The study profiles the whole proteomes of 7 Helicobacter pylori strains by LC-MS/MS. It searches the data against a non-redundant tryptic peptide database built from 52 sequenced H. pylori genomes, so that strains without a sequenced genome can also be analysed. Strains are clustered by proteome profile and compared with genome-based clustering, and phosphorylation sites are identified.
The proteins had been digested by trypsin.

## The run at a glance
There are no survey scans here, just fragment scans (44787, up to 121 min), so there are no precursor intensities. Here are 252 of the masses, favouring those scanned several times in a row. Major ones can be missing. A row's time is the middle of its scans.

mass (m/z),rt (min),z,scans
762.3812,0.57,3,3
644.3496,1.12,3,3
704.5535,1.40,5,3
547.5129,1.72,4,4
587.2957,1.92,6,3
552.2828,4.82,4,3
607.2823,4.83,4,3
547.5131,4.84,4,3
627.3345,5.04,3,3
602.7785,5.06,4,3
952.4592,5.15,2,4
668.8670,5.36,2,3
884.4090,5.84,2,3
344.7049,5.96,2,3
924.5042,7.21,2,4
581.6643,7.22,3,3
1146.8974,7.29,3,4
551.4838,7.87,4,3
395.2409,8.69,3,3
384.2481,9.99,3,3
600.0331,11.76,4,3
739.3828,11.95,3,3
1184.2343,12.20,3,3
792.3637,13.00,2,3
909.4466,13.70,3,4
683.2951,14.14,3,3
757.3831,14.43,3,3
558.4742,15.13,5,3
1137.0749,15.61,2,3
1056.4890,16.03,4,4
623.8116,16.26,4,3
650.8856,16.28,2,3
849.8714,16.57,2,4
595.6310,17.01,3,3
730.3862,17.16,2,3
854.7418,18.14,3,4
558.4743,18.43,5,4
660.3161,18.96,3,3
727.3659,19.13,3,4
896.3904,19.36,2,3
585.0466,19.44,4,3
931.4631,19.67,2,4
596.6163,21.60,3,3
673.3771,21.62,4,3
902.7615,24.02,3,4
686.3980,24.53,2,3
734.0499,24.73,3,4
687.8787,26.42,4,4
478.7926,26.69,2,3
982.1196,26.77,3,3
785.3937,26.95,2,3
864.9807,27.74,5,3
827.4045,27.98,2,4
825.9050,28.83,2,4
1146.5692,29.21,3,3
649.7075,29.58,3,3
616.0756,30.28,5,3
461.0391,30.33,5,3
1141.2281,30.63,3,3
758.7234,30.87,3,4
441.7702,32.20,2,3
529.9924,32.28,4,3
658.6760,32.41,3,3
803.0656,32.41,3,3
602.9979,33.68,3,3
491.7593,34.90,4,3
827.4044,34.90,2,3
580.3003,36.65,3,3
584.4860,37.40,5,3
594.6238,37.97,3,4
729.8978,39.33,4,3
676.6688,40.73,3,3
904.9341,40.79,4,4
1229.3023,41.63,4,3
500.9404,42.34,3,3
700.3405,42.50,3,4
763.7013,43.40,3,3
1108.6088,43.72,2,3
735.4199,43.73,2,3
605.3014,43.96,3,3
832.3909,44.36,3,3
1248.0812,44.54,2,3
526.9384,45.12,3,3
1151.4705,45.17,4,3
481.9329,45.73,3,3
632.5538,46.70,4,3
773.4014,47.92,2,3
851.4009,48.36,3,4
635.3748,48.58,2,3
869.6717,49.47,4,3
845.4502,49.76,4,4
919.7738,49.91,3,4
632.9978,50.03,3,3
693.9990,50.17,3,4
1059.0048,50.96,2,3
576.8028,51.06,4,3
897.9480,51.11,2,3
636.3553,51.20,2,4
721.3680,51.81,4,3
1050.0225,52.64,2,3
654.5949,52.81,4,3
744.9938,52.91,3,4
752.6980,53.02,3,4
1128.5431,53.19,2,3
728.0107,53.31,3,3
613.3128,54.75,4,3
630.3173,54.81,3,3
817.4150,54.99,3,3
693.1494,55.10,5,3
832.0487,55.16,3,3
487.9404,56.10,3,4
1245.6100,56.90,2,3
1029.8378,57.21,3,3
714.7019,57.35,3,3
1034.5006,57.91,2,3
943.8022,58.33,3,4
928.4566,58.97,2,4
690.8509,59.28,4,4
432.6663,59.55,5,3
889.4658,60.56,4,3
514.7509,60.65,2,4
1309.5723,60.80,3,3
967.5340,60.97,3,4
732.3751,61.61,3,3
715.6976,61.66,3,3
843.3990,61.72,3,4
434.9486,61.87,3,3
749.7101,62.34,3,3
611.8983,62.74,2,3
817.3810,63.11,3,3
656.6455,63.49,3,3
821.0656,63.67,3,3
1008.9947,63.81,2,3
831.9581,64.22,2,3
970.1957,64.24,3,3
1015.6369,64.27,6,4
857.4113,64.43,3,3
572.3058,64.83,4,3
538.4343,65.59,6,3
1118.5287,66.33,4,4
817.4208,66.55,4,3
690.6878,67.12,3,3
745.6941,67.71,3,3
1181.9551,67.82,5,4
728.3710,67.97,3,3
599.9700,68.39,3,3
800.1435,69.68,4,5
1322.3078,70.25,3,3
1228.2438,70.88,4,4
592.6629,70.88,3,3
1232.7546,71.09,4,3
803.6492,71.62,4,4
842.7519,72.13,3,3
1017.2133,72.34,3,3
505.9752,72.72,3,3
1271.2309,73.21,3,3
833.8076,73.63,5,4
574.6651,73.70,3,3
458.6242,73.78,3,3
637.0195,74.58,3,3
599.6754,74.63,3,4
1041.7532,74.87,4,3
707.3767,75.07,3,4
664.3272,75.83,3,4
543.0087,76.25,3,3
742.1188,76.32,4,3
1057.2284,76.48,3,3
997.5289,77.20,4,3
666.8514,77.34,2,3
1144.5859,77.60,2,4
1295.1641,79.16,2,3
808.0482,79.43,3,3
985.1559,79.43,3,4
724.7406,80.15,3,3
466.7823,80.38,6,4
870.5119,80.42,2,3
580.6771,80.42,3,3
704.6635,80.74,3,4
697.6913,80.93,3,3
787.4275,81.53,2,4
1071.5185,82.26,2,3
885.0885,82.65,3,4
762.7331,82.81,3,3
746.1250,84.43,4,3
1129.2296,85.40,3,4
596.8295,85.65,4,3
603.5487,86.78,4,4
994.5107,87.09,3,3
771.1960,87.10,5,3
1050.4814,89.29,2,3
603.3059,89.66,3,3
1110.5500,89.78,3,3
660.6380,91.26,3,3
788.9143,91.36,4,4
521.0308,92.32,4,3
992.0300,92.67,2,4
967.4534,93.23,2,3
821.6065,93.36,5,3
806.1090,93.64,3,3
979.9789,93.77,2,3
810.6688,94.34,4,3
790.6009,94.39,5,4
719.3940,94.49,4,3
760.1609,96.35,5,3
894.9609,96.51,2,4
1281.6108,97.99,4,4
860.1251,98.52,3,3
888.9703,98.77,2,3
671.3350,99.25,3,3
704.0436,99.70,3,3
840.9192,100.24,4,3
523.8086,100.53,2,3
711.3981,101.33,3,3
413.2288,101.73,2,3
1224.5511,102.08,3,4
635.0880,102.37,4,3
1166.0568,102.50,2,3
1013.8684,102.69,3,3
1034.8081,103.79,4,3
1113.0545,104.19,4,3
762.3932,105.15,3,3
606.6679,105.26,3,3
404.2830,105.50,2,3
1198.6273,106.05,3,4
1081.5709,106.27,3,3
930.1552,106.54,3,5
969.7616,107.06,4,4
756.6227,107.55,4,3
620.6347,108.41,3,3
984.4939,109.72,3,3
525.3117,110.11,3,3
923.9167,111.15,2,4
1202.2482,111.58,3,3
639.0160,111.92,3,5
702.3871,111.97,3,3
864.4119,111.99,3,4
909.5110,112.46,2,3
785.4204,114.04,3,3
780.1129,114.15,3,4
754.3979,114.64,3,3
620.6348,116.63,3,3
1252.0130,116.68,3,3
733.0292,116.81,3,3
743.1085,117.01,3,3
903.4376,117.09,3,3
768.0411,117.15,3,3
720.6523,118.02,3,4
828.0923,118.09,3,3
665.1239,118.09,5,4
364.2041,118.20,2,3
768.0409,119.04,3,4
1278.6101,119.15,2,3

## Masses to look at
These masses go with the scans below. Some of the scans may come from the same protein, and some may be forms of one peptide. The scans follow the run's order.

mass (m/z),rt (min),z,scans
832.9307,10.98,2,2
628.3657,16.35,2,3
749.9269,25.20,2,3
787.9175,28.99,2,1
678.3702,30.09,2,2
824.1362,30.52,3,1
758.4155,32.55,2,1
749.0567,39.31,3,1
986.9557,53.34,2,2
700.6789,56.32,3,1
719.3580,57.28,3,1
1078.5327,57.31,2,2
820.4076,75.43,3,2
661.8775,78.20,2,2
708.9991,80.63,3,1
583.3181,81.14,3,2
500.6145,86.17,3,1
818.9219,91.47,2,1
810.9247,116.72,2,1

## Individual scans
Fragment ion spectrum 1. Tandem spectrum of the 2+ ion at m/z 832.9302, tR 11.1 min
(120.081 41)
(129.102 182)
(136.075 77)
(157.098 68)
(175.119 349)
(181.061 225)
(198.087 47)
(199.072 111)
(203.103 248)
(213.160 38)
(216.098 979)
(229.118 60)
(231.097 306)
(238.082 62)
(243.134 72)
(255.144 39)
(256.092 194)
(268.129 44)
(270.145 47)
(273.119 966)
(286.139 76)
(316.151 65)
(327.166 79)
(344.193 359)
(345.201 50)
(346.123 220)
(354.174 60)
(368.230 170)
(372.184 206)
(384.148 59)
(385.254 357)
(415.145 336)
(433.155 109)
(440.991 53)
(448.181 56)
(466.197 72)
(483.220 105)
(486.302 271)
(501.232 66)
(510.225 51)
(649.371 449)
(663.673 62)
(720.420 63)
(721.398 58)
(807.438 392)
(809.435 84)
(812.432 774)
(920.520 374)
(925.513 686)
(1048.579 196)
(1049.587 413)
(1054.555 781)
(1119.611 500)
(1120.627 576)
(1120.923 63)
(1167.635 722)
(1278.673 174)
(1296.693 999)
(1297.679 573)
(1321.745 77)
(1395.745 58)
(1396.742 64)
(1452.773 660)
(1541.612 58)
Assignment: TEDSIAQISTTMLVR (confidence 0.99)
Fragment annotation:
(120.081 41) <?>
(129.102 182) <?>
(136.075 77) <?>
(157.098 68) <?>
(175.119 349) <y1>
(181.061 225) <?>
(198.087 47) <?>
(199.072 111) <?>
(203.103 248) <a2>
(213.160 38) <?>
(216.098 979) <?>
(229.118 60) <?>
(231.097 306) <b2>
(238.082 62) <?>
(243.134 72) <?>
(255.144 39) <?>
(256.092 194) <?>
(268.129 44) <?>
(270.145 47) <?>
(273.119 966) <?>
(286.139 76) <?>
(316.151 65) <?>
(327.166 79) <?>
(344.193 359) <?>
(345.201 50) <?>
(346.123 220) <b3>
(354.174 60) <?>
(368.230 170) <?>
(372.184 206) <?>
(384.148 59) <?>
(385.254 357) <?>
(415.145 336) <b4-18>
(433.155 109) <b4>
(440.991 53) <?>
(448.181 56) <?>
(466.197 72) <?>
(483.220 105) <?>
(486.302 271) <?>
(501.232 66) <?>
(510.225 51) <?>
(649.371 449) <?>
(663.673 62) <?>
(720.420 63) <?>
(721.398 58) <?>
(807.438 392) <y7>
(809.435 84) <?>
(812.432 774) <?>
(920.520 374) <y8>
(925.513 686) <?>
(1048.579 196) <y9>
(1049.587 413) <?>
(1054.555 781) <?>
(1119.611 500) <y10>
(1120.627 576) <y10 M+1>
(1120.923 63) <?>
(1167.635 722) <?>
(1278.673 174) <?>
(1296.693 999) <?>
(1297.679 573) <?>
(1321.745 77) <?>
(1395.745 58) <?>
(1396.742 64) <?>
(1452.773 660) <?>
(1541.612 58) <?>

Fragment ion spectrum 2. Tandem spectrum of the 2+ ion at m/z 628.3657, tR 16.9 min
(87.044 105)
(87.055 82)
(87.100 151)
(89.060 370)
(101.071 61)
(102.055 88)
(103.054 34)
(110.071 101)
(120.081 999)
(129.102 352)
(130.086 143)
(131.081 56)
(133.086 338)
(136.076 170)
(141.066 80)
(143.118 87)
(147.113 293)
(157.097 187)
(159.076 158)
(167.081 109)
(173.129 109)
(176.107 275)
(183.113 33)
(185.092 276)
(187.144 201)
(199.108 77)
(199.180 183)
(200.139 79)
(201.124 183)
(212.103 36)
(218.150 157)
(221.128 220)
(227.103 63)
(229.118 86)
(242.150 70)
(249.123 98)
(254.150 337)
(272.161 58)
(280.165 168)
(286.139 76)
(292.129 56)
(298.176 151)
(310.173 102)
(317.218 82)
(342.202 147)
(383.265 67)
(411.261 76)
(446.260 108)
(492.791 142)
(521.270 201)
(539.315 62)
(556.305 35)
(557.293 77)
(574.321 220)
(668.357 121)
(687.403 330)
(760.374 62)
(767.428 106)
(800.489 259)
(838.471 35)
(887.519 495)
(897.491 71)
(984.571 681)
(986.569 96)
Assignment: ASLPSLLQEVAK (confidence 0.99)
Fragment annotation:
(87.044 105) <?>
(87.055 82) <?>
(87.100 151) <?>
(89.060 370) <?>
(101.071 61) <Imm-Q>
(102.055 88) <Imm-E>
(103.054 34) <?>
(110.071 101) <?>
(120.081 999) <?>
(129.102 352) <y1-18>
(130.086 143) <y1-17>
(131.081 56) <a2>
(133.086 338) <?>
(136.076 170) <?>
(141.066 80) <b2-18>
(143.118 87) <?>
(147.113 293) <y1>
(157.097 187) <?>
(159.076 158) <b2>
(167.081 109) <?>
(173.129 109) <?>
(176.107 275) <?>
(183.113 33) <?>
(185.092 276) <?>
(187.144 201) <?>
(199.108 77) <?>
(199.180 183) <?>
(200.139 79) <y2-18>
(201.124 183) <y2-17>
(212.103 36) <?>
(218.150 157) <y2>
(221.128 220) <?>
(227.103 63) <?>
(229.118 86) <?>
(242.150 70) <?>
(249.123 98) <?>
(254.150 337) <b3-18>
(272.161 58) <b3>
(280.165 168) <internal SLP-18>
(286.139 76) <?>
(292.129 56) <?>
(298.176 151) <internal SLP>
(310.173 102) <?>
(317.218 82) <y3>
(342.202 147) <?>
(383.265 67) <?>
(411.261 76) <internal LPSL>
(446.260 108) <y4>
(492.791 142) <y9(2+)>
(521.270 201) <?>
(539.315 62) <internal PSLLQ>
(556.305 35) <y5-18>
(557.293 77) <y5-17>
(574.321 220) <y5>
(668.357 121) <internal PSLLQE>
(687.403 330) <y6>
(760.374 62) <?>
(767.428 106) <?>
(800.489 259) <y7>
(838.471 35) <?>
(887.519 495) <y8>
(897.491 71) <?>
(984.571 681) <y9>
(986.569 96) <?>

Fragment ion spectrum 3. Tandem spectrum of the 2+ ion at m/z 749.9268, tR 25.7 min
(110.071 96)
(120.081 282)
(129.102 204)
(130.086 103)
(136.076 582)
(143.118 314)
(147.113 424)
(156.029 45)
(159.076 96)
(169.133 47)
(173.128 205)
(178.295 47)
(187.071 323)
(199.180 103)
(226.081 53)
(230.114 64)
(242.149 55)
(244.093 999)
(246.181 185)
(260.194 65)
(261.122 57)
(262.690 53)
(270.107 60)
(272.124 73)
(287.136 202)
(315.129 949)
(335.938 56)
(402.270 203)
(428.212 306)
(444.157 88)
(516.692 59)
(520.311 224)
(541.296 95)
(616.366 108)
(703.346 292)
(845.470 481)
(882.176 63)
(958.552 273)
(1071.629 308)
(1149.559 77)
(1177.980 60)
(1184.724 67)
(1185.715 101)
Assignment: DAGAILITQVDGVVK (confidence 0.99)
Fragment annotation:
(110.071 96) <?>
(120.081 282) <?>
(129.102 204) <y1-18>
(130.086 103) <y1-17>
(136.076 582) <?>
(143.118 314) <?>
(147.113 424) <y1>
(156.029 45) <?>
(159.076 96) <a2>
(169.133 47) <?>
(173.128 205) <?>
(178.295 47) <?>
(187.071 323) <b2>
(199.180 103) <?>
(226.081 53) <b3-18>
(230.114 64) <internal TQ>
(242.149 55) <internal GAI>
(244.093 999) <b3>
(246.181 185) <y2>
(260.194 65) <?>
(261.122 57) <?>
(262.690 53) <?>
(270.107 60) <?>
(272.124 73) <internal VDG>
(287.136 202) <a4>
(315.129 949) <b4>
(335.938 56) <?>
(402.270 203) <y4>
(428.212 306) <b5>
(444.157 88) <?>
(516.692 59) <?>
(520.311 224) <?>
(541.296 95) <b6>
(616.366 108) <y6>
(703.346 292) <?>
(845.470 481) <y8>
(882.176 63) <?>
(958.552 273) <y9>
(1071.629 308) <y10>
(1149.559 77) <?>
(1177.980 60) <?>
(1184.724 67) <y11>
(1185.715 101) <?>

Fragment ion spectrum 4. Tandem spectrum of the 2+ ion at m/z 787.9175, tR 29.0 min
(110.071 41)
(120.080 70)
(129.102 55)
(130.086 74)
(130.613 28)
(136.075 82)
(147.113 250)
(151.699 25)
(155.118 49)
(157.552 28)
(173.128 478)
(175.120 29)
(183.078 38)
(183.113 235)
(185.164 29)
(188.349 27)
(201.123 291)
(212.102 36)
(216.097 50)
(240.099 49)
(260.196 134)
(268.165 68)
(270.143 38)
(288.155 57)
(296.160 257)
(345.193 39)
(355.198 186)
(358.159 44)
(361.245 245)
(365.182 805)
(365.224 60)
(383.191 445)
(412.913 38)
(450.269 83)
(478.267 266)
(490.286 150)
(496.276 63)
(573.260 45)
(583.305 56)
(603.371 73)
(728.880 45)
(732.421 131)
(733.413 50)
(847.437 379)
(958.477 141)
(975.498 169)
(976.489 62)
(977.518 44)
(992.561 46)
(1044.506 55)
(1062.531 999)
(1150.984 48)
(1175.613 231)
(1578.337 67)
Assignment: QALSLSQDELETLK (confidence 0.99)
Fragment annotation:
(110.071 41) <?>
(120.080 70) <?>
(129.102 55) <y1-18>
(130.086 74) <y1-17>
(130.613 28) <?>
(136.075 82) <?>
(147.113 250) <y1>
(151.699 25) <?>
(155.118 49) <?>
(157.552 28) <?>
(173.128 478) <internal LS-28>
(175.120 29) <?>
(183.078 38) <b2-17>
(183.113 235) <internal LS-18>
(185.164 29) <?>
(188.349 27) <?>
(201.123 291) <internal LS>
(212.102 36) <?>
(216.097 50) <internal SQ>
(240.099 49) <?>
(260.196 134) <y2>
(268.165 68) <?>
(270.143 38) <internal SLS-18>
(288.155 57) <internal SLS>
(296.160 257) <b3-17>
(345.193 39) <?>
(355.198 186) <?>
(358.159 44) <internal DEL>
(361.245 245) <y3>
(365.182 805) <?>
(365.224 60) <?>
(383.191 445) <b4-17>
(412.913 38) <?>
(450.269 83) <?>
(478.267 266) <?>
(490.286 150) <y4>
(496.276 63) <b5-17>
(573.260 45) <?>
(583.305 56) <b6-17>
(603.371 73) <y5>
(728.880 45) <?>
(732.421 131) <y6>
(733.413 50) <y6 M+1>
(847.437 379) <y7>
(958.477 141) <y8-17>
(975.498 169) <y8>
(976.489 62) <y8 M+1>
(977.518 44) <?>
(992.561 46) <?>
(1044.506 55) <?>
(1062.531 999) <y9>
(1150.984 48) <?>
(1175.613 231) <y10>
(1578.337 67) <?>

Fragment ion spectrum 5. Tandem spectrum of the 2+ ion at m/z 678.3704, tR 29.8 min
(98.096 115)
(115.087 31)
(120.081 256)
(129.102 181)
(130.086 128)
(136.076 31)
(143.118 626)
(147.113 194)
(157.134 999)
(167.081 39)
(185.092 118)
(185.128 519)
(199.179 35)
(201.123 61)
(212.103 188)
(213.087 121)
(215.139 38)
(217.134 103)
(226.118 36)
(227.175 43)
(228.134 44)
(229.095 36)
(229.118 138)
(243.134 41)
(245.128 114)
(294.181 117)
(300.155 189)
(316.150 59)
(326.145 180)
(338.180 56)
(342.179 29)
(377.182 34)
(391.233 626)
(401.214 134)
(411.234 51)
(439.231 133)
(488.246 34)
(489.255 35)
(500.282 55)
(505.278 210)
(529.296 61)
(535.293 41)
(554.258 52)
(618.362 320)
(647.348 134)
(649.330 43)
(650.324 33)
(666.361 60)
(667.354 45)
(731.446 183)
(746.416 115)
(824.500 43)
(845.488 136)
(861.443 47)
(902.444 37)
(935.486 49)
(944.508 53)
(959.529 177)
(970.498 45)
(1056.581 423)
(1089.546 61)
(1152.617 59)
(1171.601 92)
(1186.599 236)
Assignment: ALDPNNILNPFK (confidence 0.99)
Fragment annotation:
(98.096 115) <?>
(115.087 31) <?>
(120.081 256) <Imm-F>
(129.102 181) <y1-18>
(130.086 128) <y1-17>
(136.076 31) <?>
(143.118 626) <?>
(147.113 194) <y1>
(157.134 999) <a2>
(167.081 39) <?>
(185.092 118) <internal DP-28>
(185.128 519) <b2>
(199.179 35) <internal IL-28>
(201.123 61) <internal LD-28>
(212.103 188) <internal PN>
(213.087 121) <internal DP>
(215.139 38) <?>
(217.134 103) <internal PF-28>
(226.118 36) <?>
(227.175 43) <internal IL>
(228.134 44) <internal NI>
(229.095 36) <internal NN>
(229.118 138) <internal LD>
(243.134 41) <?>
(245.128 114) <internal PF>
(294.181 117) <y2>
(300.155 189) <b3>
(316.150 59) <?>
(326.145 180) <internal PNN>
(338.180 56) <?>
(342.179 29) <internal NNI>
(377.182 34) <?>
(391.233 626) <y3>
(401.214 134) <?>
(411.234 51) <?>
(439.231 133) <internal PNNI>
(488.246 34) <y4-17>
(489.255 35) <?>
(500.282 55) <?>
(505.278 210) <y4>
(529.296 61) <?>
(535.293 41) <?>
(554.258 52) <?>
(618.362 320) <y5>
(647.348 134) <?>
(649.330 43) <?>
(650.324 33) <?>
(666.361 60) <internal PNNILN>
(667.354 45) <internal PNNILN M+1>
(731.446 183) <y6>
(746.416 115) <?>
(824.500 43) <?>
(845.488 136) <y7>
(861.443 47) <?>
(902.444 37) <?>
(935.486 49) <?>
(944.508 53) <?>
(959.529 177) <y8>
(970.498 45) <?>
(1056.581 423) <y9>
(1089.546 61) <?>
(1152.617 59) <?>
(1171.601 92) <y10>
(1186.599 236) <?>

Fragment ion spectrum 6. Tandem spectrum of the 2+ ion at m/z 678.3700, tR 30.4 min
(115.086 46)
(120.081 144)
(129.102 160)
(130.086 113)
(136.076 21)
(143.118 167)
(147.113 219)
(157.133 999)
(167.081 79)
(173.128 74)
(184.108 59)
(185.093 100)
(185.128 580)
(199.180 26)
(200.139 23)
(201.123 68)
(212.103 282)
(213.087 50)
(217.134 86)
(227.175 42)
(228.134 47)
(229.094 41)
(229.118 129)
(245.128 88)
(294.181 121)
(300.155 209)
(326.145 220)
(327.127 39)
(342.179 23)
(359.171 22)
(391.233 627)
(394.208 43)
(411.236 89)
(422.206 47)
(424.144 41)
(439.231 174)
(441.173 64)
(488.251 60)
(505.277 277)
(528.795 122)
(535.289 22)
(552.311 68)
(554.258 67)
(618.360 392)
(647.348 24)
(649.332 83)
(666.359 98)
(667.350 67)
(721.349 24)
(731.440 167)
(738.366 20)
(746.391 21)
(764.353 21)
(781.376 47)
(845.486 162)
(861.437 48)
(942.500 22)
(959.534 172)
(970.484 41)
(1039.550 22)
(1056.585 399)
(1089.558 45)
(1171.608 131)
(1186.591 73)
The same precursor as scan 5. Recurring here: that scan's y3, y4, y5, y6, y7, y8, y9 and y10.
Assignment: ALDPNNILNPFK (confidence 0.99)
Fragment annotation:
(115.086 46) <?>
(120.081 144) <Imm-F>
(129.102 160) <y1-18>
(130.086 113) <y1-17>
(136.076 21) <?>
(143.118 167) <?>
(147.113 219) <y1>
(157.133 999) <a2>
(167.081 79) <?>
(173.128 74) <?>
(184.108 59) <internal PN-28>
(185.093 100) <internal DP-28>
(185.128 580) <b2>
(199.180 26) <internal IL-28>
(200.139 23) <internal NI-28>
(201.123 68) <internal LD-28>
(212.103 282) <internal PN>
(213.087 50) <internal DP>
(217.134 86) <internal PF-28>
(227.175 42) <internal IL>
(228.134 47) <internal NI>
(229.094 41) <internal NN>
(229.118 129) <internal LD>
(245.128 88) <internal PF>
(294.181 121) <y2>
(300.155 209) <b3>
(326.145 220) <internal PNN>
(327.127 39) <internal DPN>
(342.179 23) <internal NNI>
(359.171 22) <internal NPF>
(391.233 627) <y3>
(394.208 43) <?>
(411.236 89) <?>
(422.206 47) <?>
(424.144 41) <?>
(439.231 174) <internal PNNI>
(441.173 64) <internal DPNN>
(488.251 60) <y4-17>
(505.277 277) <y4>
(528.795 122) <y9(2+)>
(535.289 22) <?>
(552.311 68) <internal PNNIL>
(554.258 67) <?>
(618.360 392) <y5>
(647.348 24) <?>
(649.332 83) <?>
(666.359 98) <internal PNNILN>
(667.350 67) <?>
(721.349 24) <b7-17>
(731.440 167) <y6>
(738.366 20) <?>
(746.391 21) <?>
(764.353 21) <?>
(781.376 47) <?>
(845.486 162) <y7>
(861.437 48) <?>
(942.500 22) <y8-17>
(959.534 172) <y8>
(970.484 41) <?>
(1039.550 22) <y9-17>
(1056.585 399) <y9>
(1089.558 45) <?>
(1171.608 131) <y10>
(1186.591 73) <?>

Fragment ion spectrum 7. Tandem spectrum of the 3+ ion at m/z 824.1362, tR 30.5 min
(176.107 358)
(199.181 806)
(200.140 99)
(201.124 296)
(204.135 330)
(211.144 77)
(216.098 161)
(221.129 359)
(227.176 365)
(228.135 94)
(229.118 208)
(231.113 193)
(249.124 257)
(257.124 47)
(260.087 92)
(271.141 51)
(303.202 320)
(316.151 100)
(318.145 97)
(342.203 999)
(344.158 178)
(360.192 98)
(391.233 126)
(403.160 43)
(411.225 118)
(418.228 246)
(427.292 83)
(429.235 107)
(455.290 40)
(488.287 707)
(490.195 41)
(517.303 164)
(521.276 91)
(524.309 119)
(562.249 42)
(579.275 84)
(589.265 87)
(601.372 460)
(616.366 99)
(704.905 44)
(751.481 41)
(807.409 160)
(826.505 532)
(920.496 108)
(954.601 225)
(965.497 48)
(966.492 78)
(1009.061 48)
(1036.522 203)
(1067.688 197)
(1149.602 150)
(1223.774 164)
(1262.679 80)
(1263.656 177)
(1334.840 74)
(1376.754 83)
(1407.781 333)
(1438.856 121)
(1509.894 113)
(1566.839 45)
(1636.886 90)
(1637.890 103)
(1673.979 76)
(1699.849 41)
Assignment: LLDLSQQYASQGVIKPLVVDVGK (confidence 0.99)
Fragment annotation:
(176.107 358) <?>
(199.181 806) <a2>
(200.140 99) <?>
(201.124 296) <internal LS>
(204.135 330) <y2>
(211.144 77) <internal PL>
(216.098 161) <internal SQ>
(221.129 359) <?>
(227.176 365) <b2>
(228.135 94) <?>
(229.118 208) <internal LD>
(231.113 193) <?>
(249.124 257) <?>
(257.124 47) <internal QQ>
(260.087 92) <?>
(271.141 51) <?>
(303.202 320) <y3>
(316.151 100) <internal DLS>
(318.145 97) <?>
(342.203 999) <b3>
(344.158 178) <internal SQQ>
(360.192 98) <?>
(391.233 126) <?>
(403.160 43) <?>
(411.225 118) <?>
(418.228 246) <y4>
(427.292 83) <a4>
(429.235 107) <internal LDLS>
(455.290 40) <b4>
(488.287 707) <?>
(490.195 41) <?>
(517.303 164) <y5>
(521.276 91) <?>
(524.309 119) <b5-18>
(562.249 42) <?>
(579.275 84) <?>
(589.265 87) <?>
(601.372 460) <?>
(616.366 99) <y6>
(704.905 44) <?>
(751.481 41) <?>
(807.409 160) <?>
(826.505 532) <y8>
(920.496 108) <?>
(954.601 225) <y9>
(965.497 48) <?>
(966.492 78) <?>
(1009.061 48) <?>
(1036.522 203) <?>
(1067.688 197) <y10>
(1149.602 150) <?>
(1223.774 164) <y12>
(1262.679 80) <?>
(1263.656 177) <?>
(1334.840 74) <?>
(1376.754 83) <?>
(1407.781 333) <?>
(1438.856 121) <y14>
(1509.894 113) <y15>
(1566.839 45) <?>
(1636.886 90) <?>
(1637.890 103) <?>
(1673.979 76) <?>
(1699.849 41) <?>
Further peaks fit a co-eluting peptide: FTSDGVNIAGTPPPRPFDIPPFK/3 at m/z 824.10, with b2 249.12, y3 391.23, y4 488.29, y5 601.37, y12 1407.78, y15 1636.89

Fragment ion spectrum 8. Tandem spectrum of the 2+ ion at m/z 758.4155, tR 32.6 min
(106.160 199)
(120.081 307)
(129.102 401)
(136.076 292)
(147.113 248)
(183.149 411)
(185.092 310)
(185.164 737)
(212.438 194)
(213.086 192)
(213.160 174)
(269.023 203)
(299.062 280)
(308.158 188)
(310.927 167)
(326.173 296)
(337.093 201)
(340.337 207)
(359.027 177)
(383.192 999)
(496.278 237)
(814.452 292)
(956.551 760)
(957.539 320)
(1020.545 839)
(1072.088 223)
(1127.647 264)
Assignment: DPLGLPIGM[Oxidation]QFIAK (confidence 0.90)
Fragment annotation:
(106.160 199) <?>
(120.081 307) <Imm-F>
(129.102 401) <y1-18>
(136.076 292) <?>
(147.113 248) <y1>
(183.149 411) <?>
(185.092 310) <a2>
(185.164 737) <?>
(212.438 194) <?>
(213.086 192) <b2>
(213.160 174) <?>
(269.023 203) <?>
(299.062 280) <?>
(308.158 188) <b3-18>
(310.927 167) <?>
(326.173 296) <b3>
(337.093 201) <?>
(340.337 207) <?>
(359.027 177) <?>
(383.192 999) <b4>
(496.278 237) <b5>
(814.452 292) <?>
(956.551 760) <y9-64>
(957.539 320) <y9-64 M+1>
(1020.545 839) <y9>
(1072.088 223) <?>
(1127.647 264) <?>

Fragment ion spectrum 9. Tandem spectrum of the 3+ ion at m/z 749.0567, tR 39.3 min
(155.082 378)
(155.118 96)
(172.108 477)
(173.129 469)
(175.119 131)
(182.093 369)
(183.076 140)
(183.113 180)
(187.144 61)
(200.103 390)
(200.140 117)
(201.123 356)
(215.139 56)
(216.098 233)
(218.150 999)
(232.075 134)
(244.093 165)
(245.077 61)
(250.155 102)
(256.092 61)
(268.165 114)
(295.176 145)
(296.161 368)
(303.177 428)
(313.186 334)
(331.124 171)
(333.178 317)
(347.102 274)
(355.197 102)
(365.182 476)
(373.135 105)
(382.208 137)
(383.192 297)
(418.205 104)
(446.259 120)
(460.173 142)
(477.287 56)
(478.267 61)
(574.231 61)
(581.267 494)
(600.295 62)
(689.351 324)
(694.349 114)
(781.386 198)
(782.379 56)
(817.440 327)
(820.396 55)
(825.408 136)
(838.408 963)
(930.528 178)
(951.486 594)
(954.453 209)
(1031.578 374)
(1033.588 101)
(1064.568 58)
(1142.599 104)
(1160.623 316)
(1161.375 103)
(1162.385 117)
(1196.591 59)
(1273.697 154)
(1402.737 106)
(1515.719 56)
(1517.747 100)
Relative to scan 4, the neutral mass is about 670.33 Da heavier. Moved by the same mass: scan 4's y1 to 817.44 (y7 here), y2 to 930.53 (y8 here), y3 to 1031.58 (y9 here), y4 to 1160.62 (y10 here), y5 to 1273.70 (y11 here).
Assignment: QALSLSQDELETLKNEIDAK (confidence 0.99)
Fragment annotation:
(155.082 378) <?>
(155.118 96) <?>
(172.108 477) <a2>
(173.129 469) <?>
(175.119 131) <?>
(182.093 369) <b2-18>
(183.076 140) <b2-17>
(183.113 180) <?>
(187.144 61) <internal TL-28>
(200.103 390) <b2>
(200.140 117) <y2-18>
(201.123 356) <y2-17>
(215.139 56) <internal TL>
(216.098 233) <internal SQ>
(218.150 999) <y2>
(232.075 134) <?>
(244.093 165) <internal QD>
(245.077 61) <internal DE>
(250.155 102) <?>
(256.092 61) <?>
(268.165 114) <?>
(295.176 145) <b3-18>
(296.161 368) <b3-17>
(303.177 428) <?>
(313.186 334) <b3>
(331.124 171) <internal SQD>
(333.178 317) <y3>
(347.102 274) <?>
(355.197 102) <?>
(365.182 476) <?>
(373.135 105) <internal QDE>
(382.208 137) <b4-18>
(383.192 297) <b4-17>
(418.205 104) <?>
(446.259 120) <y4>
(460.173 142) <internal SQDE>
(477.287 56) <?>
(478.267 61) <?>
(574.231 61) <?>
(581.267 494) <?>
(600.295 62) <?>
(689.351 324) <y6>
(694.349 114) <?>
(781.386 198) <?>
(782.379 56) <?>
(817.440 327) <y7>
(820.396 55) <?>
(825.408 136) <b8-18>
(838.408 963) <?>
(930.528 178) <y8>
(951.486 594) <?>
(954.453 209) <b9-18>
(1031.578 374) <y9>
(1033.588 101) <?>
(1064.568 58) <?>
(1142.599 104) <y10-18>
(1160.623 316) <y10>
(1161.375 103) <?>
(1162.385 117) <?>
(1196.591 59) <b11-18>
(1273.697 154) <y11>
(1402.737 106) <y12>
(1515.719 56) <?>
(1517.747 100) <y13>

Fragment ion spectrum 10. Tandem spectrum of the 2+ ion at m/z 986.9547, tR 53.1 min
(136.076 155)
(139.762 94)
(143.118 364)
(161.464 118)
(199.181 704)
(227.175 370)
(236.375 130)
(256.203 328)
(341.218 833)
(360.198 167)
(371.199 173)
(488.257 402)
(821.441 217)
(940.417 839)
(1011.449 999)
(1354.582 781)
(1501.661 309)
Assignment: IINMFDDIASSYDQANR (confidence 0.99)
Fragment annotation:
(136.076 155) <Imm-Y>
(139.762 94) <?>
(143.118 364) <?>
(161.464 118) <?>
(199.181 704) <a2>
(227.175 370) <b2>
(236.375 130) <?>
(256.203 328) <?>
(341.218 833) <b3>
(360.198 167) <y3>
(371.199 173) <?>
(488.257 402) <y4>
(821.441 217) <?>
(940.417 839) <y8>
(1011.449 999) <y9>
(1354.582 781) <y12>
(1501.661 309) <y13>

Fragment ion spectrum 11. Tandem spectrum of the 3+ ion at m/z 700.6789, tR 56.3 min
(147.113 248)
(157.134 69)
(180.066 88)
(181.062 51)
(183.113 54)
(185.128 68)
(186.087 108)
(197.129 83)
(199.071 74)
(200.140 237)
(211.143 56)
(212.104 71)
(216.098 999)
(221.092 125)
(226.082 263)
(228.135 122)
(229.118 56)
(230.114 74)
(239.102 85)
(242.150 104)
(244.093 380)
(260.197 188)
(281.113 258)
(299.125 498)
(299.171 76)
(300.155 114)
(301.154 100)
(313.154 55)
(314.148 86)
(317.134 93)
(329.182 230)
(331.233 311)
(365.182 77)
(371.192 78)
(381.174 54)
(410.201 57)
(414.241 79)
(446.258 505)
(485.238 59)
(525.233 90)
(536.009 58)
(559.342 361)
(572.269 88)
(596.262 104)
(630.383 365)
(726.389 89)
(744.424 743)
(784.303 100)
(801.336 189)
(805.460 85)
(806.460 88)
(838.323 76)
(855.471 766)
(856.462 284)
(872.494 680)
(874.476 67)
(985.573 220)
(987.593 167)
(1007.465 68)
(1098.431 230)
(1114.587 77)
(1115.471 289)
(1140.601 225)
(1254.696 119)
Assignment: TNLNENDANEIQNAIN[Deamidated]ALK (confidence 0.99)
Fragment annotation:
(147.113 248) <y1>
(157.134 69) <internal AI-28>
(180.066 88) <?>
(181.062 51) <?>
(183.113 54) <?>
(185.128 68) <internal AI>
(186.087 108) <internal AN>
(197.129 83) <?>
(199.071 74) <b2-17>
(200.140 237) <internal NL-28>
(211.143 56) <?>
(212.104 71) <?>
(216.098 999) <b2>
(221.092 125) <?>
(226.082 263) <internal NE-18>
(228.135 122) <internal NL>
(229.118 56) <internal IN[Deamidated]>
(230.114 74) <?>
(239.102 85) <?>
(242.150 104) <internal IQ>
(244.093 380) <internal NE>
(260.197 188) <y2>
(281.113 258) <?>
(299.125 498) <?>
(299.171 76) <internal NAI>
(300.155 114) <internal AIN[Deamidated]>
(301.154 100) <?>
(313.154 55) <?>
(314.148 86) <internal QNA>
(317.134 93) <?>
(329.182 230) <b3>
(331.233 311) <y3>
(365.182 77) <?>
(371.192 78) <internal EIQ>
(381.174 54) <?>
(410.201 57) <?>
(414.241 79) <?>
(446.258 505) <y4>
(485.238 59) <internal NEIQ>
(525.233 90) <?>
(536.009 58) <?>
(559.342 361) <y5>
(572.269 88) <b5>
(596.262 104) <?>
(630.383 365) <y6>
(726.389 89) <?>
(744.424 743) <y7>
(784.303 100) <b7-17>
(801.336 189) <b7>
(805.460 85) <?>
(806.460 88) <?>
(838.323 76) <?>
(855.471 766) <y8-17>
(856.462 284) <y8-17 M+1>
(872.494 680) <y8>
(874.476 67) <?>
(985.573 220) <y9>
(987.593 167) <?>
(1007.465 68) <?>
(1098.431 230) <b10-17>
(1114.587 77) <?>
(1115.471 289) <b10>
(1140.601 225) <?>
(1254.696 119) <?>

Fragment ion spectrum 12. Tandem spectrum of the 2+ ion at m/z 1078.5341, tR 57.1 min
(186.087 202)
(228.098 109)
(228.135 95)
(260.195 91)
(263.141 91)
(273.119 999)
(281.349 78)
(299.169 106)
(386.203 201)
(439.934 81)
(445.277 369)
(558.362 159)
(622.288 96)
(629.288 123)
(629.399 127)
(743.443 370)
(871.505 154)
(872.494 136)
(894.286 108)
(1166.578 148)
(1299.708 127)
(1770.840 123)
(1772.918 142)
Assignment: [Carbamidomethyl]-TNLNENDANEIQNAINALK (confidence 0.70)
Fragment annotation:
(186.087 202) <internal AN>
(228.098 109) <?>
(228.135 95) <internal NL>
(260.195 91) <y2>
(263.141 91) <?>
(273.119 999) <b2>
(281.349 78) <?>
(299.169 106) <internal NAI>
(386.203 201) <b3>
(439.934 81) <?>
(445.277 369) <y4>
(558.362 159) <y5>
(622.288 96) <?>
(629.288 123) <b5>
(629.399 127) <y6>
(743.443 370) <y7>
(871.505 154) <y8>
(872.494 136) <y8 M+1>
(894.286 108) <?>
(1166.578 148) <?>
(1299.708 127) <?>
(1770.840 123) <y16>
(1772.918 142) <?>

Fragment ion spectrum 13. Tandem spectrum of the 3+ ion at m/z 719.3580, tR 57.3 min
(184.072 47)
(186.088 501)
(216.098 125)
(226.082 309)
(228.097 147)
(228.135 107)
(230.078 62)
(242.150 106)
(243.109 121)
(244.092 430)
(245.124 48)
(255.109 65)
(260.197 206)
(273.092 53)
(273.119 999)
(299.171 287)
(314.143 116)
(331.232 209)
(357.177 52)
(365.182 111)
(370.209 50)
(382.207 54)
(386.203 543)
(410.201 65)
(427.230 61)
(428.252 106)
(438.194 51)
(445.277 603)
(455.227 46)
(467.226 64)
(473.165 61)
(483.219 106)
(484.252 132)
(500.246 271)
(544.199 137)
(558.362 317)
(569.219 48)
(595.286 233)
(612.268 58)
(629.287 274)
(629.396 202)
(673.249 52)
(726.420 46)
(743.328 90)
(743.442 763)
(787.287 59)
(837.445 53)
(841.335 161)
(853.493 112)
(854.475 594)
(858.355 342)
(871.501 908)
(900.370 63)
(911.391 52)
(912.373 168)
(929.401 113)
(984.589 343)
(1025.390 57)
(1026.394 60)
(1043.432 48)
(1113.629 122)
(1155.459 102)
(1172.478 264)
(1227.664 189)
Assignment: [Carbamidomethyl]-TNLNENDANEIQNAINALK (confidence 0.60)
Fragment annotation:
(184.072 47) <?>
(186.088 501) <internal AN>
(216.098 125) <internal NE-28>
(226.082 309) <internal NE-18>
(228.097 147) <?>
(228.135 107) <internal NL>
(230.078 62) <internal ND>
(242.150 106) <internal IQ>
(243.109 121) <internal QN>
(244.092 430) <internal NE>
(245.124 48) <a2>
(255.109 65) <b2-18>
(260.197 206) <y2>
(273.092 53) <?>
(273.119 999) <b2>
(299.171 287) <internal NAI>
(314.143 116) <internal QNA>
(331.232 209) <y3>
(357.177 52) <internal LNE>
(365.182 111) <?>
(370.209 50) <internal AINA>
(382.207 54) <?>
(386.203 543) <b3>
(410.201 65) <?>
(427.230 61) <internal IQNA>
(428.252 106) <y4-17>
(438.194 51) <?>
(445.277 603) <y4>
(455.227 46) <?>
(467.226 64) <?>
(473.165 61) <internal NEND>
(483.219 106) <b4-17>
(484.252 132) <?>
(500.246 271) <b4>
(544.199 137) <?>
(558.362 317) <y5>
(569.219 48) <?>
(595.286 233) <?>
(612.268 58) <b5-17>
(629.287 274) <b5>
(629.396 202) <y6>
(673.249 52) <?>
(726.420 46) <y7-17>
(743.328 90) <b6>
(743.442 763) <y7>
(787.287 59) <?>
(837.445 53) <?>
(841.335 161) <b7-17>
(853.493 112) <?>
(854.475 594) <y8-17>
(858.355 342) <b7>
(871.501 908) <y8>
(900.370 63) <?>
(911.391 52) <b8-18>
(912.373 168) <b8-17>
(929.401 113) <b8>
(984.589 343) <y9>
(1025.390 57) <?>
(1026.394 60) <b9-17>
(1043.432 48) <b9>
(1113.629 122) <y10>
(1155.459 102) <b10-17>
(1172.478 264) <b10>
(1227.664 189) <y11>

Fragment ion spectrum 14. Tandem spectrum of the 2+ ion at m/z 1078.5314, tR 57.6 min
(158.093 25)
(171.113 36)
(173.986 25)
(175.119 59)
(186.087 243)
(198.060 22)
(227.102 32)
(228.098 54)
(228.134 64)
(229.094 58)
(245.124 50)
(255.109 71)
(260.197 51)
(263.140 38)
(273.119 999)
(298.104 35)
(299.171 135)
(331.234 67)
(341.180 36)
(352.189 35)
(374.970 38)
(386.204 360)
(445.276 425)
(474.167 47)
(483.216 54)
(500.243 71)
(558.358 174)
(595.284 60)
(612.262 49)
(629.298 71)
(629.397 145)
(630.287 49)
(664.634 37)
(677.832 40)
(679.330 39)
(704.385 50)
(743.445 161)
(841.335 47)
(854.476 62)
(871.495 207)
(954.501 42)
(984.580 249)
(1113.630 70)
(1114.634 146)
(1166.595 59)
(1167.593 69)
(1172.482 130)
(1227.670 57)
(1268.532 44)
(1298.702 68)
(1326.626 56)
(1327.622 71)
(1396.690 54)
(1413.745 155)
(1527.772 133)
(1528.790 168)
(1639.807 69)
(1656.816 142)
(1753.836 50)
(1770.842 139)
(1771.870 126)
Assignment: [Carbamidomethyl]-TNLNENDANEIQNAINALK (confidence 0.50)
Fragment annotation:
(158.093 25) <internal AN-28>
(171.113 36) <?>
(173.986 25) <?>
(175.119 59) <?>
(186.087 243) <internal AN>
(198.060 22) <?>
(227.102 32) <?>
(228.098 54) <?>
(228.134 64) <internal NL>
(229.094 58) <?>
(245.124 50) <a2>
(255.109 71) <b2-18>
(260.197 51) <y2>
(263.140 38) <?>
(273.119 999) <b2>
(298.104 35) <?>
(299.171 135) <internal NAI>
(331.234 67) <y3>
(341.180 36) <?>
(352.189 35) <?>
(374.970 38) <?>
(386.204 360) <b3>
(445.276 425) <y4>
(474.167 47) <?>
(483.216 54) <b4-17>
(500.243 71) <b4>
(558.358 174) <y5>
(595.284 60) <?>
(612.262 49) <b5-17>
(629.298 71) <b5>
(629.397 145) <y6>
(630.287 49) <?>
(664.634 37) <?>
(677.832 40) <?>
(679.330 39) <?>
(704.385 50) <?>
(743.445 161) <y7>
(841.335 47) <b7-17>
(854.476 62) <y8-17>
(871.495 207) <y8>
(954.501 42) <?>
(984.580 249) <y9>
(1113.630 70) <y10>
(1114.634 146) <?>
(1166.595 59) <?>
(1167.593 69) <?>
(1172.482 130) <b10>
(1227.670 57) <y11>
(1268.532 44) <b11-17>
(1298.702 68) <y12>
(1326.626 56) <?>
(1327.622 71) <?>
(1396.690 54) <y13-17>
(1413.745 155) <y13>
(1527.772 133) <y14>
(1528.790 168) <y14 M+1>
(1639.807 69) <y15-17>
(1656.816 142) <y15>
(1753.836 50) <y16-17>
(1770.842 139) <y16>
(1771.870 126) <y16 M+1>

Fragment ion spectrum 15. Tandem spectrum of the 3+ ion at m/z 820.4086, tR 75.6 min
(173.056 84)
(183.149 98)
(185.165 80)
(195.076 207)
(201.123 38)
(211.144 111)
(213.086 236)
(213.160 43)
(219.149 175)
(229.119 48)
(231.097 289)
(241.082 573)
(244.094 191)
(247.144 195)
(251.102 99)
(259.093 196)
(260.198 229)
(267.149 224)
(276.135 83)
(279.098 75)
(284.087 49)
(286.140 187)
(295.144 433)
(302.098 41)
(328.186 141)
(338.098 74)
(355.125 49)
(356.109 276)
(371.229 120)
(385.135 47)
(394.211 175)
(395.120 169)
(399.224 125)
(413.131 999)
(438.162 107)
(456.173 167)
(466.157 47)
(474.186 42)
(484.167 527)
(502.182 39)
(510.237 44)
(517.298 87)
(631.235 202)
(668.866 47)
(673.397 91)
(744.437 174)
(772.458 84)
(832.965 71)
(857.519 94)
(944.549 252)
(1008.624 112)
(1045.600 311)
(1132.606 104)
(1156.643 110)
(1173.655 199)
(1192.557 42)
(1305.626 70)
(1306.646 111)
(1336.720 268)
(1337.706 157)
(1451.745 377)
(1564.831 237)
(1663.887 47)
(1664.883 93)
Assignment: EEDGAFFVIDYQTSLARQELK (confidence 0.99)
Fragment annotation:
(173.056 84) <internal DG>
(183.149 98) <?>
(185.165 80) <internal VI-28>
(195.076 207) <?>
(201.123 38) <internal SL>
(211.144 111) <?>
(213.086 236) <?>
(213.160 43) <internal VI>
(219.149 175) <internal FV-28>
(229.119 48) <internal ID>
(231.097 289) <a2>
(241.082 573) <b2-18>
(244.094 191) <internal DGA>
(247.144 195) <internal FV>
(251.102 99) <internal DY-28>
(259.093 196) <b2>
(260.198 229) <y2>
(267.149 224) <internal FF-28>
(276.135 83) <internal GAF>
(279.098 75) <internal DY>
(284.087 49) <internal EDG-18>
(286.140 187) <?>
(295.144 433) <internal FF>
(302.098 41) <internal EDG>
(328.186 141) <internal VID>
(338.098 74) <?>
(355.125 49) <?>
(356.109 276) <b3-18>
(371.229 120) <y3-18>
(385.135 47) <?>
(394.211 175) <internal FFV>
(395.120 169) <?>
(399.224 125) <?>
(413.131 999) <b4-18>
(438.162 107) <?>
(456.173 167) <?>
(466.157 47) <?>
(474.186 42) <a5>
(484.167 527) <b5-18>
(502.182 39) <b5>
(510.237 44) <?>
(517.298 87) <y4>
(631.235 202) <b6-18>
(668.866 47) <y11(2+)>
(673.397 91) <y5>
(744.437 174) <y6>
(772.458 84) <?>
(832.965 71) <?>
(857.519 94) <y7>
(944.549 252) <y8>
(1008.624 112) <?>
(1045.600 311) <y9>
(1132.606 104) <?>
(1156.643 110) <y10-17>
(1173.655 199) <y10>
(1192.557 42) <?>
(1305.626 70) <?>
(1306.646 111) <?>
(1336.720 268) <y11>
(1337.706 157) <y11 M+1>
(1451.745 377) <y12>
(1564.831 237) <y13>
(1663.887 47) <y14>
(1664.883 93) <y14 M+1>

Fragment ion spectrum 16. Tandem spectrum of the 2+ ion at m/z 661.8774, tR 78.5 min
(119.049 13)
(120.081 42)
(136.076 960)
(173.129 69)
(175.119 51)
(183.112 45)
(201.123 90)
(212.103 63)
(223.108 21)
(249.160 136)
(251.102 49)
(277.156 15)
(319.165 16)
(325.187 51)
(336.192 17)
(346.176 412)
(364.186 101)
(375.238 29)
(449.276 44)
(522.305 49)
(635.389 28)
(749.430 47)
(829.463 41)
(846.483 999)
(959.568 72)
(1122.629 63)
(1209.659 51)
Assignment: ISYIPNLFSLR (confidence 0.50); ISYIPNLFSIR (confidence 0.50)
These differ only by I and L, which have the same mass.
Fragment annotation, assuming the first:
(119.049 13) <?>
(120.081 42) <Imm-F>
(136.076 960) <Imm-Y>
(173.129 69) <a2>
(175.119 51) <y1>
(183.112 45) <b2-18>
(201.123 90) <b2>
(212.103 63) <internal PN>
(223.108 21) <internal SY-28>
(249.160 136) <internal YI-28>
(251.102 49) <internal SY>
(277.156 15) <internal YI>
(319.165 16) <?>
(325.187 51) <internal IPN>
(336.192 17) <a3>
(346.176 412) <b3-18>
(364.186 101) <b3>
(375.238 29) <y3>
(449.276 44) <?>
(522.305 49) <y4>
(635.389 28) <y5>
(749.430 47) <y6>
(829.463 41) <y7-17>
(846.483 999) <y7>
(959.568 72) <y8>
(1122.629 63) <y9>
(1209.659 51) <y10>

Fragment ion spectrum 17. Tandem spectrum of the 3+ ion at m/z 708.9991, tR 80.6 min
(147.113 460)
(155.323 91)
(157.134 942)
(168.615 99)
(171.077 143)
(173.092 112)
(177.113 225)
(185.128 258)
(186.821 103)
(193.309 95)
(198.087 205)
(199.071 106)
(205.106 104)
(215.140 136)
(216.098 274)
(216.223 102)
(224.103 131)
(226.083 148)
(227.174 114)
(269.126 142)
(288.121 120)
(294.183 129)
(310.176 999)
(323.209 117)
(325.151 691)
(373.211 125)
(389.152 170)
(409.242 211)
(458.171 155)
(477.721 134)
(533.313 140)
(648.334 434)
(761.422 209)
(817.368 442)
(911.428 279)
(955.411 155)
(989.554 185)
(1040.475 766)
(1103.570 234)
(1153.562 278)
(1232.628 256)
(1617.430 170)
Assignment: QSAMGVFNHIEDAMNAVYK (confidence 0.90)
Fragment annotation:
(147.113 460) <y1>
(155.323 91) <?>
(157.134 942) <?>
(168.615 99) <?>
(171.077 143) <?>
(173.092 112) <?>
(177.113 225) <?>
(185.128 258) <?>
(186.821 103) <?>
(193.309 95) <?>
(198.087 205) <b2-18>
(199.071 106) <b2-17>
(205.106 104) <?>
(215.140 136) <?>
(216.098 274) <b2>
(216.223 102) <?>
(224.103 131) <?>
(226.083 148) <?>
(227.174 114) <?>
(269.126 142) <b3-18>
(288.121 120) <?>
(294.183 129) <?>
(310.176 999) <y2>
(323.209 117) <?>
(325.151 691) <?>
(373.211 125) <?>
(389.152 170) <?>
(409.242 211) <y3>
(458.171 155) <b5-17>
(477.721 134) <b9-18(2+)>
(533.313 140) <?>
(648.334 434) <?>
(761.422 209) <?>
(817.368 442) <b8-18>
(911.428 279) <y8>
(955.411 155) <b9-17>
(989.554 185) <?>
(1040.475 766) <y9>
(1103.570 234) <?>
(1153.562 278) <y10>
(1232.628 256) <?>
(1617.430 170) <?>
Further peaks fit a co-eluting peptide: AIENDLIDC[Carbamidomethyl]LLK/2 at m/z 708.87, with b2 185.13, y4 533.31, y5 648.33, y6 761.42, y9 1103.57, y10 1232.63

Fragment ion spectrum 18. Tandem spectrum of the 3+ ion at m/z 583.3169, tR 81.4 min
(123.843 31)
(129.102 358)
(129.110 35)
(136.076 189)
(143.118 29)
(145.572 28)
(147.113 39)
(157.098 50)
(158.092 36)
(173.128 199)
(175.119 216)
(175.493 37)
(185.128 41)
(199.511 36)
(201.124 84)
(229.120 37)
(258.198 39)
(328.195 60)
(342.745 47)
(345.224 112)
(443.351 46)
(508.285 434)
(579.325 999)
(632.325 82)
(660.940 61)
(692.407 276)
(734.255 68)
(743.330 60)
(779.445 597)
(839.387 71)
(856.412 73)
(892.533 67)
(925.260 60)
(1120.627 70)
Assignment: GVGNNSVDILSIAYGLR (confidence 0.99)
Fragment annotation:
(123.843 31) <?>
(129.102 358) <a2>
(129.110 35) <Imm-R>
(136.076 189) <Imm-Y>
(143.118 29) <?>
(145.572 28) <?>
(147.113 39) <?>
(157.098 50) <b2>
(158.092 36) <y1-17>
(173.128 199) <internal LS-28>
(175.119 216) <y1>
(175.493 37) <?>
(185.128 41) <internal IA>
(199.511 36) <?>
(201.124 84) <internal LS>
(229.120 37) <internal DI>
(258.198 39) <?>
(328.195 60) <y3-17>
(342.745 47) <?>
(345.224 112) <y3>
(443.351 46) <?>
(508.285 434) <y4>
(579.325 999) <y5>
(632.325 82) <?>
(660.940 61) <?>
(692.407 276) <y6>
(734.255 68) <?>
(743.330 60) <b8>
(779.445 597) <y7>
(839.387 71) <b9-17>
(856.412 73) <b9>
(892.533 67) <y8>
(925.260 60) <?>
(1120.627 70) <y10>

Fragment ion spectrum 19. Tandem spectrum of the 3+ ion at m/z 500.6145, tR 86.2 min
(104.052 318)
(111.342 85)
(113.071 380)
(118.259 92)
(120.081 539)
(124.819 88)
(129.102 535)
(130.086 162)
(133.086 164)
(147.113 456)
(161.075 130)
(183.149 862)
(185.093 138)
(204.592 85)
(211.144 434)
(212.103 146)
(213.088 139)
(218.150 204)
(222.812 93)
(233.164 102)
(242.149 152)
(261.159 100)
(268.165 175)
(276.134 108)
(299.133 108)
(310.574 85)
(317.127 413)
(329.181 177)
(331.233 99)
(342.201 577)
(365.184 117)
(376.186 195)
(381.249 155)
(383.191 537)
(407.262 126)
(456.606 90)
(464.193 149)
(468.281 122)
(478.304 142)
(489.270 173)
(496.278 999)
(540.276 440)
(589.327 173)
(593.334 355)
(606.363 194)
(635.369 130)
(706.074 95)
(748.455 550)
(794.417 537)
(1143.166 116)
Compared with scan 8, this peptide measures about 15.99 Da lighter. Recurring here: scan 8's b2, b4, b5 and y1.
Assignment: DPLGLPIGMQFIAK (confidence 0.99)
Fragment annotation:
(104.052 318) <Imm-M>
(111.342 85) <?>
(113.071 380) <?>
(118.259 92) <?>
(120.081 539) <Imm-F>
(124.819 88) <?>
(129.102 535) <y1-18>
(130.086 162) <y1-17>
(133.086 164) <?>
(147.113 456) <y1>
(161.075 130) <?>
(183.149 862) <internal PL-28>
(185.093 138) <a2>
(204.592 85) <?>
(211.144 434) <internal PL>
(212.103 146) <?>
(213.088 139) <b2>
(218.150 204) <y2>
(222.812 93) <?>
(233.164 102) <internal FI-28>
(242.149 152) <?>
(261.159 100) <internal FI>
(268.165 175) <internal PLG>
(276.134 108) <internal QF>
(299.133 108) <?>
(310.574 85) <?>
(317.127 413) <internal GMQ>
(329.181 177) <?>
(331.233 99) <y3>
(342.201 577) <?>
(365.184 117) <b4-18>
(376.186 195) <?>
(381.249 155) <internal PLGL>
(383.191 537) <b4>
(407.262 126) <?>
(456.606 90) <?>
(464.193 149) <internal GMQF>
(468.281 122) <a5>
(478.304 142) <y4>
(489.270 173) <?>
(496.278 999) <b5>
(540.276 440) <?>
(589.327 173) <?>
(593.334 355) <b6>
(606.363 194) <y5>
(635.369 130) <?>
(706.074 95) <?>
(748.455 550) <?>
(794.417 537) <y7>
(1143.166 116) <?>

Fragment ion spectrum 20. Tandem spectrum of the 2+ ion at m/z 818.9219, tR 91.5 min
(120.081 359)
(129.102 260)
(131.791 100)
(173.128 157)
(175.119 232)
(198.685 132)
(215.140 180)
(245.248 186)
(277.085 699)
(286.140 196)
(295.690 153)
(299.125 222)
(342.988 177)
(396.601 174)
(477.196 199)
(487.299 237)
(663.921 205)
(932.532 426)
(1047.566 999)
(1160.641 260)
Assignment: M[Oxidation]ESLLDAFNIQAIR (confidence 0.90)
Fragment annotation:
(120.081 359) <Imm-F>
(129.102 260) <?>
(131.791 100) <?>
(173.128 157) <?>
(175.119 232) <y1>
(198.685 132) <?>
(215.140 180) <?>
(245.248 186) <?>
(277.085 699) <b2>
(286.140 196) <?>
(295.690 153) <?>
(299.125 222) <?>
(342.988 177) <?>
(396.601 174) <?>
(477.196 199) <?>
(487.299 237) <y4>
(663.921 205) <?>
(932.532 426) <y8>
(1047.566 999) <y9>
(1160.641 260) <y10>

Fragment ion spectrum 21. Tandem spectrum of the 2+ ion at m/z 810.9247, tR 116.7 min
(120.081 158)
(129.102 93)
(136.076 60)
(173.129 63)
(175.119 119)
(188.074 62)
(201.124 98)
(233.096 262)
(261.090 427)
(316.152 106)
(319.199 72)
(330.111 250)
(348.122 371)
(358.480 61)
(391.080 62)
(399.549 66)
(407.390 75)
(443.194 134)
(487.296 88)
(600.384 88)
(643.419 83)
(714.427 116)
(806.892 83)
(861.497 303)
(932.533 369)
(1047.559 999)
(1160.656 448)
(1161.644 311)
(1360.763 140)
Relative to scan 20, the neutral mass is about 15.99 Da lighter. Shared peaks include scan 20's y1, y4, y8 and y9. Shifted by that mass: that scan's b2 to 261.09.
Assignment: MESLLDAFNIQAIR (confidence 0.99)
Fragment annotation:
(120.081 158) <Imm-F>
(129.102 93) <?>
(136.076 60) <?>
(173.129 63) <internal SL-28>
(175.119 119) <y1>
(188.074 62) <?>
(201.124 98) <internal SL>
(233.096 262) <a2>
(261.090 427) <b2>
(316.152 106) <?>
(319.199 72) <?>
(330.111 250) <b3-18>
(348.122 371) <b3>
(358.480 61) <?>
(391.080 62) <?>
(399.549 66) <?>
(407.390 75) <?>
(443.194 134) <b4-18>
(487.296 88) <y4>
(600.384 88) <y5>
(643.419 83) <?>
(714.427 116) <y6>
(806.892 83) <?>
(861.497 303) <y7>
(932.533 369) <y8>
(1047.559 999) <y9>
(1160.656 448) <?>
(1161.644 311) <?>
(1360.763 140) <y12>

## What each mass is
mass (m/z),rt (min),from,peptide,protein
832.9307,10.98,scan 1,TEDSIAQISTTMLVR,ubiE
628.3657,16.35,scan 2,ASLPSLLQEVAK,glcD
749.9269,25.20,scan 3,DAGAILITQVDGVVK,glcD
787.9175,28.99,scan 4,QALSLSQDELETLK,gatA
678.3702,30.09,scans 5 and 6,ALDPNNILNPFK,glcD
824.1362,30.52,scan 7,LLDLSQQYASQGVIKPLVVDVGK,Outer membrane protein (A0AAC8N1D3)
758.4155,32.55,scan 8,DPLGLPIGM[Oxidation]QFIAK,gatA
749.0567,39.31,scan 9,QALSLSQDELETLKNEIDAK,gatA
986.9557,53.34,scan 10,IINMFDDIASSYDQANR,ubiE
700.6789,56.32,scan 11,TNLNENDANEIQNAIN[Deamidated]ALK,dnaK
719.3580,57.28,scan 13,[Carbamidomethyl]-TNLNENDANEIQNAINALK (uncertain),"dnaK, if the peptide is right"
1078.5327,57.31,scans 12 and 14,[Carbamidomethyl]-TNLNENDANEIQNAINALK (uncertain),"dnaK, if the peptide is right"
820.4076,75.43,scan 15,EEDGAFFVIDYQTSLARQELK,Outer membrane protein (A0AAC8N1D3)
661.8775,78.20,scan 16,ISYIPNLFSLR (I or L uncertain),a variant or close relative of Outer membrane protein (A0AAC8N1D3)
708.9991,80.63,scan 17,QSAMGVFNHIEDAMNAVYK,glcD
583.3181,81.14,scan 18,GVGNNSVDILSIAYGLR,ubiE
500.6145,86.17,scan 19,DPLGLPIGMQFIAK,gatA
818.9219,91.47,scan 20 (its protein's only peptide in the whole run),M[Oxidation]ESLLDAFNIQAIR,ABC transporter (A0A1A9HF88) (rests on one peptide)
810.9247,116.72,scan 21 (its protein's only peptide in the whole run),MESLLDAFNIQAIR,ABC transporter (A0A1A9HF88) (rests on one peptide)

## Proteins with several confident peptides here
- Scans 1, 10 and 18: 3 peptides of Demethylmenaquinone methyltransferase (ubiE, A0AAE7TRX0). These scans cover residues 12-28, 122-138 and 230-244 of its 246 residues.
- Scans 2, 3, 5, 6 and 17: 4 peptides of Glycolate oxidase subunit GlcD (glcD, A0A0L0Q0W2). These scans cover residues 221-239, 272-286, 348-359 and 445-456 of its 459 residues.
- Scans 4, 8, 9 and 19: 3 peptides of Glutamyl-tRNA(Gln) amidotransferase subunit A (gatA, P56114). These scans cover residues 6-25 and 417-430 of its 453 residues.
- Scans 7, 15 and 16: 3 peptides of Outer membrane protein (C2842_01315, A0AAC8N1D3) or of its close relatives.